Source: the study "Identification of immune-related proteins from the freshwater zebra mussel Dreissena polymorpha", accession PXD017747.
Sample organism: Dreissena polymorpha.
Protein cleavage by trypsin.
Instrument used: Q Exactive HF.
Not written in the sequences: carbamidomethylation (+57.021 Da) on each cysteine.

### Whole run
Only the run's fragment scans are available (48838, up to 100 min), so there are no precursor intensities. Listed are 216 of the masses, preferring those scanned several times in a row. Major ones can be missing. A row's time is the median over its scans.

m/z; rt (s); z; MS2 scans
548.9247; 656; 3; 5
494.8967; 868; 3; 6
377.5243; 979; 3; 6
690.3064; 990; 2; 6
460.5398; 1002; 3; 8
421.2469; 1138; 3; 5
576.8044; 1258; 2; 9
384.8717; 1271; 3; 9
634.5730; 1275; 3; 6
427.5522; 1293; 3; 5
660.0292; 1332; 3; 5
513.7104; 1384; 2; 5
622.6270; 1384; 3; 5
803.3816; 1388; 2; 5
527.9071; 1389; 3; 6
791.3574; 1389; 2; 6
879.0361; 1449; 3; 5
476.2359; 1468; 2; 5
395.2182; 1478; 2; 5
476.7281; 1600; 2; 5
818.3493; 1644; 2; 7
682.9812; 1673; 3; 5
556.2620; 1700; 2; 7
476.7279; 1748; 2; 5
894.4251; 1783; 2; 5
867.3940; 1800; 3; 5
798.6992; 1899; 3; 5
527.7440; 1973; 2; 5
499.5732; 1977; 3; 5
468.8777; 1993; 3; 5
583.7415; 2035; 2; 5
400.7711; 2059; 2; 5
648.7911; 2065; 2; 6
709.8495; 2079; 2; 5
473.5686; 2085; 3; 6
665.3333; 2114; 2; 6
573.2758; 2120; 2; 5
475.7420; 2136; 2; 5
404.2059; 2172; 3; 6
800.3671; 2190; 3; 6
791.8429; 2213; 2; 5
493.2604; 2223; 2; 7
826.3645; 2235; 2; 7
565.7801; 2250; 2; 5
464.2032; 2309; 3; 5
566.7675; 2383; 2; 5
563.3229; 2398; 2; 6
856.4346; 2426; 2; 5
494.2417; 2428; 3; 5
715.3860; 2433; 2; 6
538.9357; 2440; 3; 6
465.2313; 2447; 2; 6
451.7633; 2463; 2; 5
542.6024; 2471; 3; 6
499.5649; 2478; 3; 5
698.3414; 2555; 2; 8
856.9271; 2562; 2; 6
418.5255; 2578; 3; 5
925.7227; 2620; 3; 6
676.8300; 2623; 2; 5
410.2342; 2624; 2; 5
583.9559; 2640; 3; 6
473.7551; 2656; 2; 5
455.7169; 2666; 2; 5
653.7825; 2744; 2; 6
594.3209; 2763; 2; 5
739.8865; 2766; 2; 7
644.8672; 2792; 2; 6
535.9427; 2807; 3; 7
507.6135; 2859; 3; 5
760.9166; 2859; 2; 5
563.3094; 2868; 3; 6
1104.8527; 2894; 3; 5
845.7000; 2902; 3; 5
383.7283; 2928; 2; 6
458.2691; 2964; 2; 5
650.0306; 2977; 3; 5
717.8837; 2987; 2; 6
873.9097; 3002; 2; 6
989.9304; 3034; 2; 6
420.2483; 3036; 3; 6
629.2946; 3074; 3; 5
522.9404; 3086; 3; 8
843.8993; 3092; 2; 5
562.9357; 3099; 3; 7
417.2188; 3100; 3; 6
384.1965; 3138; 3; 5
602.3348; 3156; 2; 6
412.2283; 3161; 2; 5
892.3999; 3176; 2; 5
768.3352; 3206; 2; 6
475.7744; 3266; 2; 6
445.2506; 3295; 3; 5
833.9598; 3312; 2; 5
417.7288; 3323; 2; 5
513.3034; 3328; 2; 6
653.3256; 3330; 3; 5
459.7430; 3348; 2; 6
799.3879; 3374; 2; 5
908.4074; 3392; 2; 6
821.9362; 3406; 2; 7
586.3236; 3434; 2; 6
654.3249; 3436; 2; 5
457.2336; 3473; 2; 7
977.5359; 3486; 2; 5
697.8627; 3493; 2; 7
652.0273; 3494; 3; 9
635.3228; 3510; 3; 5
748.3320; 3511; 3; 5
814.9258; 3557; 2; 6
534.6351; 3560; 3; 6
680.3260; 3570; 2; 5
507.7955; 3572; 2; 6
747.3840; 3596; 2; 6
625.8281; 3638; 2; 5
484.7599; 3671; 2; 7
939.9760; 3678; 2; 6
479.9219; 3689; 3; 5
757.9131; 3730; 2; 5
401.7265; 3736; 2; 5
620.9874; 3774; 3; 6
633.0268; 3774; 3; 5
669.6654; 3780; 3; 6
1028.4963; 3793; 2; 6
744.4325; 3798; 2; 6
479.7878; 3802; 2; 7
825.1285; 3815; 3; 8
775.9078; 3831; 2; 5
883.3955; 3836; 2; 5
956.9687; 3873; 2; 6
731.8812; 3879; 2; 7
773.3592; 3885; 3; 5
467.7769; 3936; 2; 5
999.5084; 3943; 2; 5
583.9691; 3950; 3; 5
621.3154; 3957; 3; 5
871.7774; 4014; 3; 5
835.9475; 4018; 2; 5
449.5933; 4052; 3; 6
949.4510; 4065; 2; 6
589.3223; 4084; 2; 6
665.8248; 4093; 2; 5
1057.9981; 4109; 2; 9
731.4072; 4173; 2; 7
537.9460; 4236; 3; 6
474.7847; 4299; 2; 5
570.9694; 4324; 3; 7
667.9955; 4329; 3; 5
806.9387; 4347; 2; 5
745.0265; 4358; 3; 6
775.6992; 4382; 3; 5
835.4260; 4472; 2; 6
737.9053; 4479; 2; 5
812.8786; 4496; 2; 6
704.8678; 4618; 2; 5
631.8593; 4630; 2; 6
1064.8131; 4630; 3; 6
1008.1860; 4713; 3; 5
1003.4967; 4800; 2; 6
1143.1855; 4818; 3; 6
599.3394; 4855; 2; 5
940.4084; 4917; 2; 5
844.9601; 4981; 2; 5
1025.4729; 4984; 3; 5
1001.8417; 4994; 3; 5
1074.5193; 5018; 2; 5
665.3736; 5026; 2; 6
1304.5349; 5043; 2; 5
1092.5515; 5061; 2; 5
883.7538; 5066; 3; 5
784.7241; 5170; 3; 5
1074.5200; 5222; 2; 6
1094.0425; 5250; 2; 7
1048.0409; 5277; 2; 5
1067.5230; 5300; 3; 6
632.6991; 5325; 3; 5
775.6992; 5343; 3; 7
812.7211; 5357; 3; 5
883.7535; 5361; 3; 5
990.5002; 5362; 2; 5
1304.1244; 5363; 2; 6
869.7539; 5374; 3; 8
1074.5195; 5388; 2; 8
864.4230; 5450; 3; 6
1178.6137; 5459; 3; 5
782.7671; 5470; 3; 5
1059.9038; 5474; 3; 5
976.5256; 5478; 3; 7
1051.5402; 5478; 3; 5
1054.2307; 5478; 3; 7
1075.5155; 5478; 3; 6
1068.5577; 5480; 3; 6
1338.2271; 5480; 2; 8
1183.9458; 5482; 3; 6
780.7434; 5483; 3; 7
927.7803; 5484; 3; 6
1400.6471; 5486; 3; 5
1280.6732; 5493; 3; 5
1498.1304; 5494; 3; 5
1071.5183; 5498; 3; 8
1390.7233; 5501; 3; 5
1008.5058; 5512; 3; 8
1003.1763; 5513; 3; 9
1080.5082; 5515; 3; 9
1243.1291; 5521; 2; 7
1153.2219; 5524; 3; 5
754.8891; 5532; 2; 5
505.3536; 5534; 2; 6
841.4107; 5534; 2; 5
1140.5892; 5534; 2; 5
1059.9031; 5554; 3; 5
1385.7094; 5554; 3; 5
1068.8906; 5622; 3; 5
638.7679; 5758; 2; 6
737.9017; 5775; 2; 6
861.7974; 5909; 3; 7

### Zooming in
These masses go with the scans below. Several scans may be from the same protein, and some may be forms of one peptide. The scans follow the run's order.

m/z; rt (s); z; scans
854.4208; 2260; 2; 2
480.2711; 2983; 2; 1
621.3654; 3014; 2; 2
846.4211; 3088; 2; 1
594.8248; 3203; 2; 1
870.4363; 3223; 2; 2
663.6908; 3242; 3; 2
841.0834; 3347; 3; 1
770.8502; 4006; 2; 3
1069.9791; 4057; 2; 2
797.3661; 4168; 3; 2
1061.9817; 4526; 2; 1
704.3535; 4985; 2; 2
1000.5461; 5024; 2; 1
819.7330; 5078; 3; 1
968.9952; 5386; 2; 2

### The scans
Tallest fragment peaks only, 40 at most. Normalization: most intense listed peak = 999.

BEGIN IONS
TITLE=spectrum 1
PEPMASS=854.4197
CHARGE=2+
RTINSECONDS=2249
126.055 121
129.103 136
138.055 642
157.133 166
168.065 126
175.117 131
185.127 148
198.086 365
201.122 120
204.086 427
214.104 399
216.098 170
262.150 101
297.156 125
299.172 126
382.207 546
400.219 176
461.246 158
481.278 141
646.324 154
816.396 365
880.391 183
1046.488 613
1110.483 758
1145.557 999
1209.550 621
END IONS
Sequence: AINTVVTESM[Oxidation]GQAQSR
Confidence: 0.99
Protein: Aspartate aminotransferase (DPMN_164092, A0A9D4ESB0)
Interpreted peaks: y(1) at 175.117 | y(2) at 262.150 | y(4) at 461.246 | y(6) at 646.324 | y(8) at 880.391 | y(10) at 1110.483 | y(11) at 1209.550 | b(2) at 185.127 | b(3) at 299.172 | b(4) at 400.219 | y(8)-CH4SO at 816.396 | y(10)-CH4SO at 1046.488 | y(11)-CH4SO at 1145.557 | b(4)-H2O at 382.207 | b(5)-H2O at 481.278 | a(2) at 157.133 | int. NT-H2O at 198.086 | int. TV at 201.122 | int. NT at 216.098

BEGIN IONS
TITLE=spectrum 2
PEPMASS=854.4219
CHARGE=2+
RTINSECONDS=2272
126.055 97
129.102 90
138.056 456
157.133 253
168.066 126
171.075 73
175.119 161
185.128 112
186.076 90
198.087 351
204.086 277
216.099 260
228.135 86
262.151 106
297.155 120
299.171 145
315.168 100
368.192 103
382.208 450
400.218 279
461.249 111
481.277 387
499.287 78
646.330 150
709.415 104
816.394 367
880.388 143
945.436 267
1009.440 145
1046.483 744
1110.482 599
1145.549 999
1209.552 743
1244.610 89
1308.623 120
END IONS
Same precursor as scan 1 and at about the same time. Shared peaks include that scan's b(4), y(1), y(2), y(4), y(6), y(8), y(10) and y(11).
Sequence: AINTVVTESM[Oxidation]GQAQSR
Confidence: 0.99
Protein: Aspartate aminotransferase (DPMN_164092, A0A9D4ESB0)
Interpreted peaks: y(1) at 175.119 | y(2) at 262.151 | y(4) at 461.249 | y(6) at 646.330 | y(8) at 880.388 | y(9) at 1009.440 | y(10) at 1110.482 | y(11) at 1209.552 | y(12) at 1308.623 | b(2) at 185.128 | b(3) at 299.171 | b(4) at 400.218 | b(5) at 499.287 | y(8)-CH4SO at 816.394 | y(9)-CH4SO at 945.436 | y(10)-CH4SO at 1046.483 | y(11)-CH4SO at 1145.549 | b(4)-H2O at 382.208 | b(5)-H2O at 481.277 | a(2) at 157.133 | int. NT-H2O at 198.087 | int. NT at 216.099 | int. IN at 228.135 | int. NTV-H2O at 297.155 | int. NTV at 315.168

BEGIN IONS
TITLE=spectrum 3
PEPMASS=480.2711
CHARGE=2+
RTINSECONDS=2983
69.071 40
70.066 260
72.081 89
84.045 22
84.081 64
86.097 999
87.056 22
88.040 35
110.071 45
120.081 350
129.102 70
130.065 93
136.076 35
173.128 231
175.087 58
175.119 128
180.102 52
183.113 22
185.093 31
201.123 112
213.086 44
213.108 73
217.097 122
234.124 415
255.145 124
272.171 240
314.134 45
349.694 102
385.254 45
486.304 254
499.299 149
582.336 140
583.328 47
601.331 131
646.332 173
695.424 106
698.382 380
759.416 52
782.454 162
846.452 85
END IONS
Sequence: ISIM[Oxidation]NLPR
Confidence: 0.99
Protein: Aminopeptidase (DPMN_193970, A0A9D3Y1E4)
Interpreted peaks: y(1) at 175.119 | y(2) at 272.171 | y(3) at 385.254 | y(4) at 499.299 | y(5) at 646.332 | y(6) at 759.416 | y(7) at 846.452 | b(2) at 201.123 | y(2)-NH3 at 255.145 | y(5)-CH4SO at 582.336 | y(6)-CH4SO at 695.424 | y(7)-CH4SO at 782.454 | b(2)-H2O at 183.113 | a(2) at 173.128 | imm(P) at 70.066 | imm(L/I) at 86.097 | imm(N) at 87.056

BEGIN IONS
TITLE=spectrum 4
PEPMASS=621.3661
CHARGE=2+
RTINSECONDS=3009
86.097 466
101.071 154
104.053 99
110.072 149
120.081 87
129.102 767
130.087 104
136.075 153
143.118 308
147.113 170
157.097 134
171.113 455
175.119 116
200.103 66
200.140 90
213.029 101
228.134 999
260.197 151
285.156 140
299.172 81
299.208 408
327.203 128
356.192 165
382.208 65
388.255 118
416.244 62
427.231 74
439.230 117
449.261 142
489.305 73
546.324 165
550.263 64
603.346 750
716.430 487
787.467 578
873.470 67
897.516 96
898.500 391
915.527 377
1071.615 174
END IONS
Sequence: VAGVQALGGTGALK
Confidence: 0.99
Protein: Aspartate aminotransferase (DPMN_164092, A0A9D4ESB0)
Interpreted peaks: y(1) at 147.113 | y(2) at 260.197 | y(4) at 388.255 | y(5) at 489.305 | y(6) at 546.324 | y(7) at 603.346 | y(8) at 716.430 | y(9) at 787.467 | y(10) at 915.527 | y(12) at 1071.615 | b(2) at 171.113 | b(3) at 228.134 | b(4) at 327.203 | y(1)-H2O at 129.102 | y(1)-NH3 at 130.087 | y(10)-H2O at 897.516 | y(10)-NH3 at 898.500 | y(10)-H2O(2+) at 449.261 | a(2) at 143.118 | a(3) at 200.140 | a(4) at 299.208 | int. GV at 157.097 | int. QA at 200.103 | int. GVQ at 285.156 | int. VQA at 299.172 | int. AGVQ at 356.192 | imm(L/I) at 86.097 | imm(Q) at 101.071

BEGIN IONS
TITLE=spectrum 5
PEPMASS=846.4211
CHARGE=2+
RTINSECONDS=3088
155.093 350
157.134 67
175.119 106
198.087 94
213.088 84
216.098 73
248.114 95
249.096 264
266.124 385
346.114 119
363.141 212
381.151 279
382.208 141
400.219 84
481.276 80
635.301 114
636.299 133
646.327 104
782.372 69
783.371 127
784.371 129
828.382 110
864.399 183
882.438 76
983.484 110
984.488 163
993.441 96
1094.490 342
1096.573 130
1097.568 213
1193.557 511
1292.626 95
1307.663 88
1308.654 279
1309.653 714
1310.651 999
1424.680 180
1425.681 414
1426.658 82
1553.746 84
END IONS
Against scan 1, the neutral mass is about 16.00 Da lighter. Shared peaks include scan 1's b(4), y(1) and y(6). Shifted by that mass: that scan's y(8) to 864.399, y(10) to 1094.490, y(11) to 1193.557.
Sequence: AINTVVTESMGQAQSR
Confidence: 0.90
Protein: Aspartate aminotransferase (DPMN_164092, A0A9D4ESB0)
Interpreted peaks: y(1) at 175.119 | y(6) at 646.327 | y(8) at 864.399 | y(9) at 993.441 | y(10) at 1094.490 | y(11) at 1193.557 | y(12) at 1292.626 | b(4) at 400.219 | b(4)-H2O at 382.208 | b(5)-H2O at 481.276 | a(2) at 157.134

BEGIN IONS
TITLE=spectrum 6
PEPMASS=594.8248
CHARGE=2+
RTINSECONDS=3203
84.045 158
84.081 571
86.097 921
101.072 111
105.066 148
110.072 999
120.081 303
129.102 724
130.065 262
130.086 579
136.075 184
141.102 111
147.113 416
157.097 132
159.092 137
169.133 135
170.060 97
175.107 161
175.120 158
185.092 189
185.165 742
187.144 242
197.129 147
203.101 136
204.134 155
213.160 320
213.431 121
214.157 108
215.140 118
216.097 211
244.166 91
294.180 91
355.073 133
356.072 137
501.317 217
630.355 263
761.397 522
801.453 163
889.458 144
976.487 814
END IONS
Sequence: VLSQMELNVR
Confidence: 0.99
Protein: Aspartate aminotransferase (DPMN_164092, A0A9D4ESB0)
Interpreted peaks: y(1) at 175.120 | y(4) at 501.317 | y(5) at 630.355 | y(6) at 761.397 | y(7) at 889.458 | y(8) at 976.487 | b(2) at 213.160 | a(2) at 185.165 | imm(E-H2O) at 84.045 | imm(L/I) at 86.097 | imm(Q) at 101.072

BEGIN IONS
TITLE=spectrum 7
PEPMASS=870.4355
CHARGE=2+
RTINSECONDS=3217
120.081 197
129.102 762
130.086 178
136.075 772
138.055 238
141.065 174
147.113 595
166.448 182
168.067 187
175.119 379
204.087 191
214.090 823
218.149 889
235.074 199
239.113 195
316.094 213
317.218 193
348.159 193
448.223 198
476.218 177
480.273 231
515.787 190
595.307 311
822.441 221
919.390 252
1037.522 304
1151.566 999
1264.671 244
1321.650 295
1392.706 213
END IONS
Sequence: ISM[Oxidation]AGLNSQNLDYVAK
Confidence: 0.99
Protein: Aspartate aminotransferase (DPMN_164092, A0A9D4ESB0)
Interpreted peaks: y(1) at 147.113 | y(2) at 218.149 | y(3) at 317.218 | y(4) at 480.273 | y(5) at 595.307 | y(7) at 822.441 | y(9) at 1037.522 | y(10) at 1151.566 | y(13) at 1392.706 | b(3) at 348.159 | b(5) at 476.218 | y(1)-H2O at 129.102 | y(1)-NH3 at 130.086 | a(5) at 448.223 | int. SM[Oxidation] at 235.074 | imm(Y) at 136.075

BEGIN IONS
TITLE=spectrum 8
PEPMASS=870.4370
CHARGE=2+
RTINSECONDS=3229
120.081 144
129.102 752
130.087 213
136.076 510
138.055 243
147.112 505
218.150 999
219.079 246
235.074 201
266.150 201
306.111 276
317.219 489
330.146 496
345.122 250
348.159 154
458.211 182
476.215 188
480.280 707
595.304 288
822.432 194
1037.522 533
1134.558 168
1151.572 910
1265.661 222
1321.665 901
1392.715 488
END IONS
Same precursor as scan 7 and at about the same time. Shared peaks include that scan's y(2), y(3), y(4), y(5), y(7), y(9), y(10) and y(13).
Sequence: ISM[Oxidation]AGLNSQNLDYVAK
Confidence: 0.99
Protein: Aspartate aminotransferase (DPMN_164092, A0A9D4ESB0)
Interpreted peaks: y(1) at 147.112 | y(2) at 218.150 | y(3) at 317.219 | y(4) at 480.280 | y(5) at 595.304 | y(7) at 822.432 | y(9) at 1037.522 | y(10) at 1151.572 | y(12) at 1321.665 | y(13) at 1392.715 | b(3) at 348.159 | b(5) at 476.215 | y(1)-H2O at 129.102 | y(1)-NH3 at 130.087 | y(10)-NH3 at 1134.558 | b(3)-H2O at 330.146 | b(5)-H2O at 458.211 | int. M[Oxidation]A at 219.079 | int. SM[Oxidation] at 235.074 | int. SM[Oxidation]A at 306.111 | imm(Y) at 136.076

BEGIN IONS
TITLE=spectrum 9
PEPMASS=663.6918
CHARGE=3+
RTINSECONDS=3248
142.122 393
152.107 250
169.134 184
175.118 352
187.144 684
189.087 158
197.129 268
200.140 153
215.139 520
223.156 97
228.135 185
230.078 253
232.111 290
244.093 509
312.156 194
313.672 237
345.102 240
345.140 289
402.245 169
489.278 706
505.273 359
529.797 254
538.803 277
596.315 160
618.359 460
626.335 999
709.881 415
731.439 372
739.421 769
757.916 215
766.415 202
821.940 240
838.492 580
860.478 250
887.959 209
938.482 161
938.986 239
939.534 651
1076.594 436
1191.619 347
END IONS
Sequence: LTDQLNLDHTVIHSINR
Confidence: 0.99
Protein: Aminopeptidase (DPMN_193970, A0A9D3Y1E4)
Interpreted peaks: y(1) at 175.118 | y(3) at 402.245 | y(4) at 489.278 | y(5) at 626.335 | y(5)(2+) at 313.672 | y(6) at 739.421 | y(7) at 838.492 | y(8) at 939.534 | y(9) at 1076.594 | y(9)(2+) at 538.803 | y(10) at 1191.619 | y(10)(2+) at 596.315 | y(12)(2+) at 709.881 | y(13)(2+) at 766.415 | y(15)(2+) at 887.959 | y(16)(2+) at 938.482 | b(2) at 215.139 | y(9)-H2O(2+) at 529.797 | y(14)-NH3(2+) at 821.940 | b(2)-H2O at 197.129 | b(3)-H2O at 312.156 | a(2) at 187.144 | int. LN-CO at 200.140 | int. LN at 228.135 | int. DQ at 244.093 | int. TDQ at 345.140 | y(16)(2+) 13C at 938.986

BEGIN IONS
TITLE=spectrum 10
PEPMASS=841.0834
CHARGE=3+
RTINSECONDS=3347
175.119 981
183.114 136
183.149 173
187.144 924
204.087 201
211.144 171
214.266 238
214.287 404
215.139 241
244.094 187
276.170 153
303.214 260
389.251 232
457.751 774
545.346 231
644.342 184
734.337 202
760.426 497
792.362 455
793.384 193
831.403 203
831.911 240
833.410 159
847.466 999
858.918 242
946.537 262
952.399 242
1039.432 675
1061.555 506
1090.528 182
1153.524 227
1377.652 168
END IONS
Sequence: no reliable match

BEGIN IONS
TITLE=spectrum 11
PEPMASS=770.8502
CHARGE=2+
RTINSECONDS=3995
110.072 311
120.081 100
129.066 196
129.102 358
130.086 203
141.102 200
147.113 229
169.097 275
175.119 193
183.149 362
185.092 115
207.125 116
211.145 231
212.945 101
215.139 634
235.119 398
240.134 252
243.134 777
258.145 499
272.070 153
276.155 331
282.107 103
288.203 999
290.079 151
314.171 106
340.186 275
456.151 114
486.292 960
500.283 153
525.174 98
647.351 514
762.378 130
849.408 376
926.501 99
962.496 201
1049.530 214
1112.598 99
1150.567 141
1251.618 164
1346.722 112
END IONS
Sequence: ECTTSLSDFPDIR
Confidence: 0.99
Protein: Aminopeptidase (DPMN_193970, A0A9D3Y1E4)
Interpreted peaks: y(1) at 175.119 | y(2) at 288.203 | y(4) at 500.283 | y(5) at 647.351 | y(6) at 762.378 | y(7) at 849.408 | y(8) at 962.496 | y(9) at 1049.530 | y(10) at 1150.567 | y(11) at 1251.618 | b(2) at 290.079 | b(2)-H2O at 272.070 | imm(F) at 120.081

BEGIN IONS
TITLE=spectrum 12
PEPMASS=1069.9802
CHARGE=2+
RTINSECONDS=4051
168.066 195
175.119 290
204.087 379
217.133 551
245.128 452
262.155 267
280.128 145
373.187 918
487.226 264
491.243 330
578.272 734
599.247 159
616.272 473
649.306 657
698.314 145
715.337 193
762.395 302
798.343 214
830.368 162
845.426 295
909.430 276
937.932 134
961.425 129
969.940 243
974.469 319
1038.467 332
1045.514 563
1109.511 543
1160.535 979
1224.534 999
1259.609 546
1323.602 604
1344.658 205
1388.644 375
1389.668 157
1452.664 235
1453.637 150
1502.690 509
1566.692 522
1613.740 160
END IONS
Sequence: EAPFQNEVDAEM[Oxidation]LASGCVR
Confidence: 0.99
Protein: Aminopeptidase (DPMN_193970, A0A9D3Y1E4)
Interpreted peaks: y(1) at 175.119 | y(4) at 491.243 | y(5) at 578.272 | y(6) at 649.306 | y(7) at 762.395 | y(8) at 909.430 | y(9) at 1038.467 | y(10) at 1109.511 | y(11) at 1224.534 | y(12) at 1323.602 | y(14) at 1566.692 | y(17)(2+) at 969.940 | y(8)-CH4SO at 845.426 | y(9)-CH4SO at 974.469 | y(10)-CH4SO at 1045.514 | y(11)-CH4SO at 1160.535 | y(12)-CH4SO at 1259.609 | y(13)-CH4SO at 1388.644 | y(14)-CH4SO at 1502.690 | y(17)-NH3(2+) at 961.425 | b(3)-H2O at 280.128 | b(7)-H2O at 798.343 | int. PF-CO at 217.133 | int. PF at 245.128 | int. PFQ at 373.187 | int. PFQNE at 616.272 | int. PFQNEV at 715.337

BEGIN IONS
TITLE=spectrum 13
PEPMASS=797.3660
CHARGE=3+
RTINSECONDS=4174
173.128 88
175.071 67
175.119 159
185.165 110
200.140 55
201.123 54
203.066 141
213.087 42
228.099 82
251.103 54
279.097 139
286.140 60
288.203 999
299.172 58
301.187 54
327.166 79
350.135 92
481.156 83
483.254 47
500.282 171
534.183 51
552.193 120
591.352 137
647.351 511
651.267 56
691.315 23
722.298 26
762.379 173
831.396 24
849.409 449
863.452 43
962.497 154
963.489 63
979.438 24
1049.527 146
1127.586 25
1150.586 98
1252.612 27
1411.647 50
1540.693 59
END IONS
Relative to scan 11, this peptide measures about 849.39 Da heavier. Shared peaks include that scan's y(1), y(2), y(4), y(5), y(6), y(7), y(8) and y(9).
Sequence: SDYDAVAKECTTSLSDFPDIR
Confidence: 0.99
Protein: Aminopeptidase (DPMN_193970, A0A9D3Y1E4)
Interpreted peaks: y(1) at 175.119 | y(2) at 288.203 | y(4) at 500.282 | y(5) at 647.351 | y(6) at 762.379 | y(7) at 849.409 | y(8) at 962.497 | y(9) at 1049.527 | y(12) at 1411.647 | y(13) at 1540.693 | b(2) at 203.066 | b(4) at 481.156 | b(5) at 552.193 | b(6) at 651.267 | b(7) at 722.298 | b(9) at 979.438 | y(4)-NH3 at 483.254 | y(7)-H2O at 831.396 | b(5)-H2O at 534.183 | a(2) at 175.071 | int. SL-CO at 173.128 | int. AK at 200.140 | int. SL at 201.123 | int. PD at 213.087 | int. DY-CO at 251.103 | int. DY at 279.097 | int. DAV at 286.140 | int. YDA at 350.135

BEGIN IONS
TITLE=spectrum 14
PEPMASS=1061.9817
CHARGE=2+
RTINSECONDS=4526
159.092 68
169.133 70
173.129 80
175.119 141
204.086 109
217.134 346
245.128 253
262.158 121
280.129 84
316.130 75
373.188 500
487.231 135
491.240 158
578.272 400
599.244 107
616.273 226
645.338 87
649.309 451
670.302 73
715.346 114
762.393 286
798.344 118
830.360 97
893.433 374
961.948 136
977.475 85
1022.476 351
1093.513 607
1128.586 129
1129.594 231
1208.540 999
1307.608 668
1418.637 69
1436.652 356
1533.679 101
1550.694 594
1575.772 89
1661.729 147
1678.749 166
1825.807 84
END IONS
Compared with scan 12, the neutral mass is about 16.00 Da lighter. Shared peaks include scan 12's y(1), y(4), y(5), y(6) and y(7). Shifted by that mass: scan 12's y(8) to 893.433, y(9) to 1022.476, y(10) to 1093.513, y(11) to 1208.540, y(12) to 1307.608.
Sequence: EAPFQNEVDAEMLASGCVR
Confidence: 0.99
Protein: Aminopeptidase (DPMN_193970, A0A9D3Y1E4)
Interpreted peaks: y(1) at 175.119 | y(4) at 491.240 | y(5) at 578.272 | y(6) at 649.309 | y(7) at 762.393 | y(8) at 893.433 | y(9) at 1022.476 | y(10) at 1093.513 | y(11) at 1208.540 | y(12) at 1307.608 | y(13) at 1436.652 | y(14) at 1550.694 | y(15) at 1678.749 | y(16) at 1825.807 | y(17)(2+) at 961.948 | y(13)-H2O at 1418.637 | y(14)-NH3 at 1533.679 | y(15)-NH3 at 1661.729 | b(3)-H2O at 280.129 | b(7)-H2O at 798.344 | int. PF-CO at 217.134 | int. PF at 245.128 | int. PFQ at 373.188 | int. PFQN at 487.231 | int. PFQNE at 616.273 | int. PFQNEV at 715.346

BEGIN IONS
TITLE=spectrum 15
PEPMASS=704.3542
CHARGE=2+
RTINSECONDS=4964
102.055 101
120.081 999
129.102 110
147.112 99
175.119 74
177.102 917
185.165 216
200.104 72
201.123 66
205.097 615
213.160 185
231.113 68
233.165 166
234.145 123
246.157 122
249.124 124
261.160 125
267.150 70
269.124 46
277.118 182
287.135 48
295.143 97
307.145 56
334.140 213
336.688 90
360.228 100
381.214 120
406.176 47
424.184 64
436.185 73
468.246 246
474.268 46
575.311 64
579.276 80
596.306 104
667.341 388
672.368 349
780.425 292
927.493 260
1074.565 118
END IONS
Sequence: GFEFFIAQSFSK
Confidence: 0.99
Protein: Aspartate aminotransferase (DPMN_164092, A0A9D4ESB0)
Interpreted peaks: y(1) at 147.112 | y(2) at 234.145 | y(3) at 381.214 | y(4) at 468.246 | y(5) at 596.306 | y(6) at 667.341 | y(7) at 780.425 | y(8) at 927.493 | y(9) at 1074.565 | b(2) at 205.097 | b(3) at 334.140 | y(1)-H2O at 129.102 | y(5)-NH3 at 579.276 | a(2) at 177.102 | int. AQ at 200.104 | int. FI-CO at 233.165 | int. FE-CO at 249.124 | int. FI at 261.160 | int. FF-CO at 267.150 | int. AQS-H2O at 269.124 | int. FE at 277.118 | int. AQS at 287.135 | int. FF at 295.143 | int. FEF-H2O at 406.176 | int. FEF at 424.184 | imm(E) at 102.055 | imm(F) at 120.081

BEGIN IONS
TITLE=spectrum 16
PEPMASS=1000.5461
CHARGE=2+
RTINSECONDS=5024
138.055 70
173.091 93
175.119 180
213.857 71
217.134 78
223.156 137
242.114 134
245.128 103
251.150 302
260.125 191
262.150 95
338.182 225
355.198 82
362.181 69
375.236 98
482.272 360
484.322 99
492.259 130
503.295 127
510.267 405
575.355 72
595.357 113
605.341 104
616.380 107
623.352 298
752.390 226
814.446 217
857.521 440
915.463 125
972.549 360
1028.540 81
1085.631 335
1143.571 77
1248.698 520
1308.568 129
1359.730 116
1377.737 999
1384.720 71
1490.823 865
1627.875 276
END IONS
Sequence: TASLHLEYLDQLLQLSR
Confidence: 0.99
Protein: Aminopeptidase (DPMN_193970, A0A9D3Y1E4)
Interpreted peaks: y(1) at 175.119 | y(2) at 262.150 | y(3) at 375.236 | y(4) at 503.295 | y(5) at 616.380 | y(7) at 857.521 | y(8) at 972.549 | y(9) at 1085.631 | y(10) at 1248.698 | y(11) at 1377.737 | y(12) at 1490.823 | y(13) at 1627.875 | y(13)(2+) at 814.446 | b(2) at 173.091 | b(3) at 260.125 | b(5) at 510.267 | b(6) at 623.352 | b(7) at 752.390 | b(8) at 915.463 | b(9) at 1028.540 | b(10) at 1143.571 | b(12) at 1384.720 | y(2)-NH3 at 245.128 | y(11)-H2O at 1359.730 | b(3)-H2O at 242.114 | b(4)-H2O at 355.198 | b(5)-H2O at 492.259 | b(6)-H2O at 605.341 | a(5) at 482.272 | a(6) at 595.357 | int. LH-CO at 223.156 | int. LH at 251.150 | int. SLH at 338.182

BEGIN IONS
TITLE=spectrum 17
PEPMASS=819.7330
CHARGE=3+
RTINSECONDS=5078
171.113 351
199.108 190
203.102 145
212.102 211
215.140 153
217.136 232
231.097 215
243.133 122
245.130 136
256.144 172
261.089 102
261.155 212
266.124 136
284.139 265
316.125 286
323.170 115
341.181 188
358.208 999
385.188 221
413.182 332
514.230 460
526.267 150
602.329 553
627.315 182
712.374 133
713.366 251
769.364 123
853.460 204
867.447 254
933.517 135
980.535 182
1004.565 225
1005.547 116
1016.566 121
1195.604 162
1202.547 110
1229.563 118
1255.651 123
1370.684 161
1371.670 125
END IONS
Sequence: TPWEIMESLDFQLHQPFPNK
Confidence: 0.99
Protein: Aminopeptidase (DPMN_193970, A0A9D3Y1E4)
Interpreted peaks: y(2) at 261.155 | y(3) at 358.208 | y(5) at 602.329 | y(7) at 867.447 | y(8) at 980.535 | y(10) at 1255.651 | y(11) at 1370.684 | b(2) at 199.108 | b(3) at 385.188 | b(4) at 514.230 | b(5) at 627.315 | b(10) at 1202.547 | y(3)-NH3 at 341.181 | y(6)-NH3 at 713.366 | a(2) at 171.113 | int. PN at 212.102 | int. EI-CO at 215.140 | int. IM-CO at 217.136 | int. EI at 243.133 | int. IM at 245.130 | int. PW-CO at 256.144 | int. ME at 261.089 | int. HQ at 266.124 | int. PW at 284.139 | int. PWE at 413.182 | int. PWEI at 526.267

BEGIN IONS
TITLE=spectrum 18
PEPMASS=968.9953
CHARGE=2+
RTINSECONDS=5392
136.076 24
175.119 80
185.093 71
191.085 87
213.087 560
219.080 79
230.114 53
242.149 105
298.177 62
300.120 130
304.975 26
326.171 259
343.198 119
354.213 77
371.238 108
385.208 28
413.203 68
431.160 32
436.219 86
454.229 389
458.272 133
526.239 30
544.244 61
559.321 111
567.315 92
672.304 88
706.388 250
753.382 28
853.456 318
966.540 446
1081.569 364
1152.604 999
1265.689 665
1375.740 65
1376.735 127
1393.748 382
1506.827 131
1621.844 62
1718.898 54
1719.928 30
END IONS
Sequence: MSPDLQIADLFFTSPVR
Confidence: 0.99
Protein: Aminopeptidase (DPMN_193970, A0A9D3Y1E4)
Interpreted peaks: y(1) at 175.119 | y(3) at 371.238 | y(4) at 458.272 | y(5) at 559.321 | y(6) at 706.388 | y(7) at 853.456 | y(8) at 966.540 | y(9) at 1081.569 | y(10) at 1152.604 | y(11) at 1265.689 | y(12) at 1393.748 | y(13) at 1506.827 | y(15) at 1718.898 | b(2) at 219.080 | b(4) at 431.160 | b(5) at 544.244 | b(6) at 672.304 | y(3)-NH3 at 354.213 | y(12)-H2O at 1375.740 | a(2) at 191.085 | int. SP at 185.093 | int. PD at 213.087 | int. LQ at 242.149 | int. SPD at 300.120 | int. PDL at 326.171 | int. TSPV at 385.208 | int. SPDL at 413.203 | int. PDLQ at 454.229 | int. PDLQI at 567.315

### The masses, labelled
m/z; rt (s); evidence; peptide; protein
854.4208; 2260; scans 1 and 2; AINTVVTESM[Oxidation]GQAQSR; Aspartate aminotransferase (A0A9D4ESB0)
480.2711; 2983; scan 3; ISIM[Oxidation]NLPR; Aminopeptidase (A0A9D3Y1E4)
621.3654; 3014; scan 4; VAGVQALGGTGALK; Aspartate aminotransferase (A0A9D4ESB0)
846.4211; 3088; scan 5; AINTVVTESMGQAQSR; Aspartate aminotransferase (A0A9D4ESB0)
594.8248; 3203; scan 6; VLSQMELNVR; Aspartate aminotransferase (A0A9D4ESB0)
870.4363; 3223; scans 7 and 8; ISM[Oxidation]AGLNSQNLDYVAK; Aspartate aminotransferase (A0A9D4ESB0)
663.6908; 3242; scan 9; LTDQLNLDHTVIHSINR; Aminopeptidase (A0A9D3Y1E4)
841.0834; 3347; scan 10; unknown; -
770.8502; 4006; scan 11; ECTTSLSDFPDIR; Aminopeptidase (A0A9D3Y1E4)
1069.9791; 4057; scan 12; EAPFQNEVDAEM[Oxidation]LASGCVR; Aminopeptidase (A0A9D3Y1E4)
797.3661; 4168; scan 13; SDYDAVAKECTTSLSDFPDIR; Aminopeptidase (A0A9D3Y1E4)
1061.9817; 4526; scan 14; EAPFQNEVDAEMLASGCVR; Aminopeptidase (A0A9D3Y1E4)
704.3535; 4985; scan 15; GFEFFIAQSFSK; Aspartate aminotransferase (A0A9D4ESB0)
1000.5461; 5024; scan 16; TASLHLEYLDQLLQLSR; Aminopeptidase (A0A9D3Y1E4)
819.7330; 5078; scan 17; TPWEIMESLDFQLHQPFPNK; Aminopeptidase (A0A9D3Y1E4)
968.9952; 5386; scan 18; MSPDLQIADLFFTSPVR; Aminopeptidase (A0A9D3Y1E4)

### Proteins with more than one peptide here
- Scans 1, 2, 4, 5, 6, 7, 8 and 15: 5 peptides of Aspartate aminotransferase (DPMN_164092, A0A9D4ESB0). These scans cover residues 99-112, 240-251, 276-285 and 380-411 of its 412 residues.
- Scans 3, 9, 11, 12, 13, 14, 16, 17 and 18: 8 peptides of Aminopeptidase (DPMN_193970, A0A9D3Y1E4). These scans cover residues 23-43, 285-292, 461-477, 684-700, 739-755 and 847-885 of its 987 residues.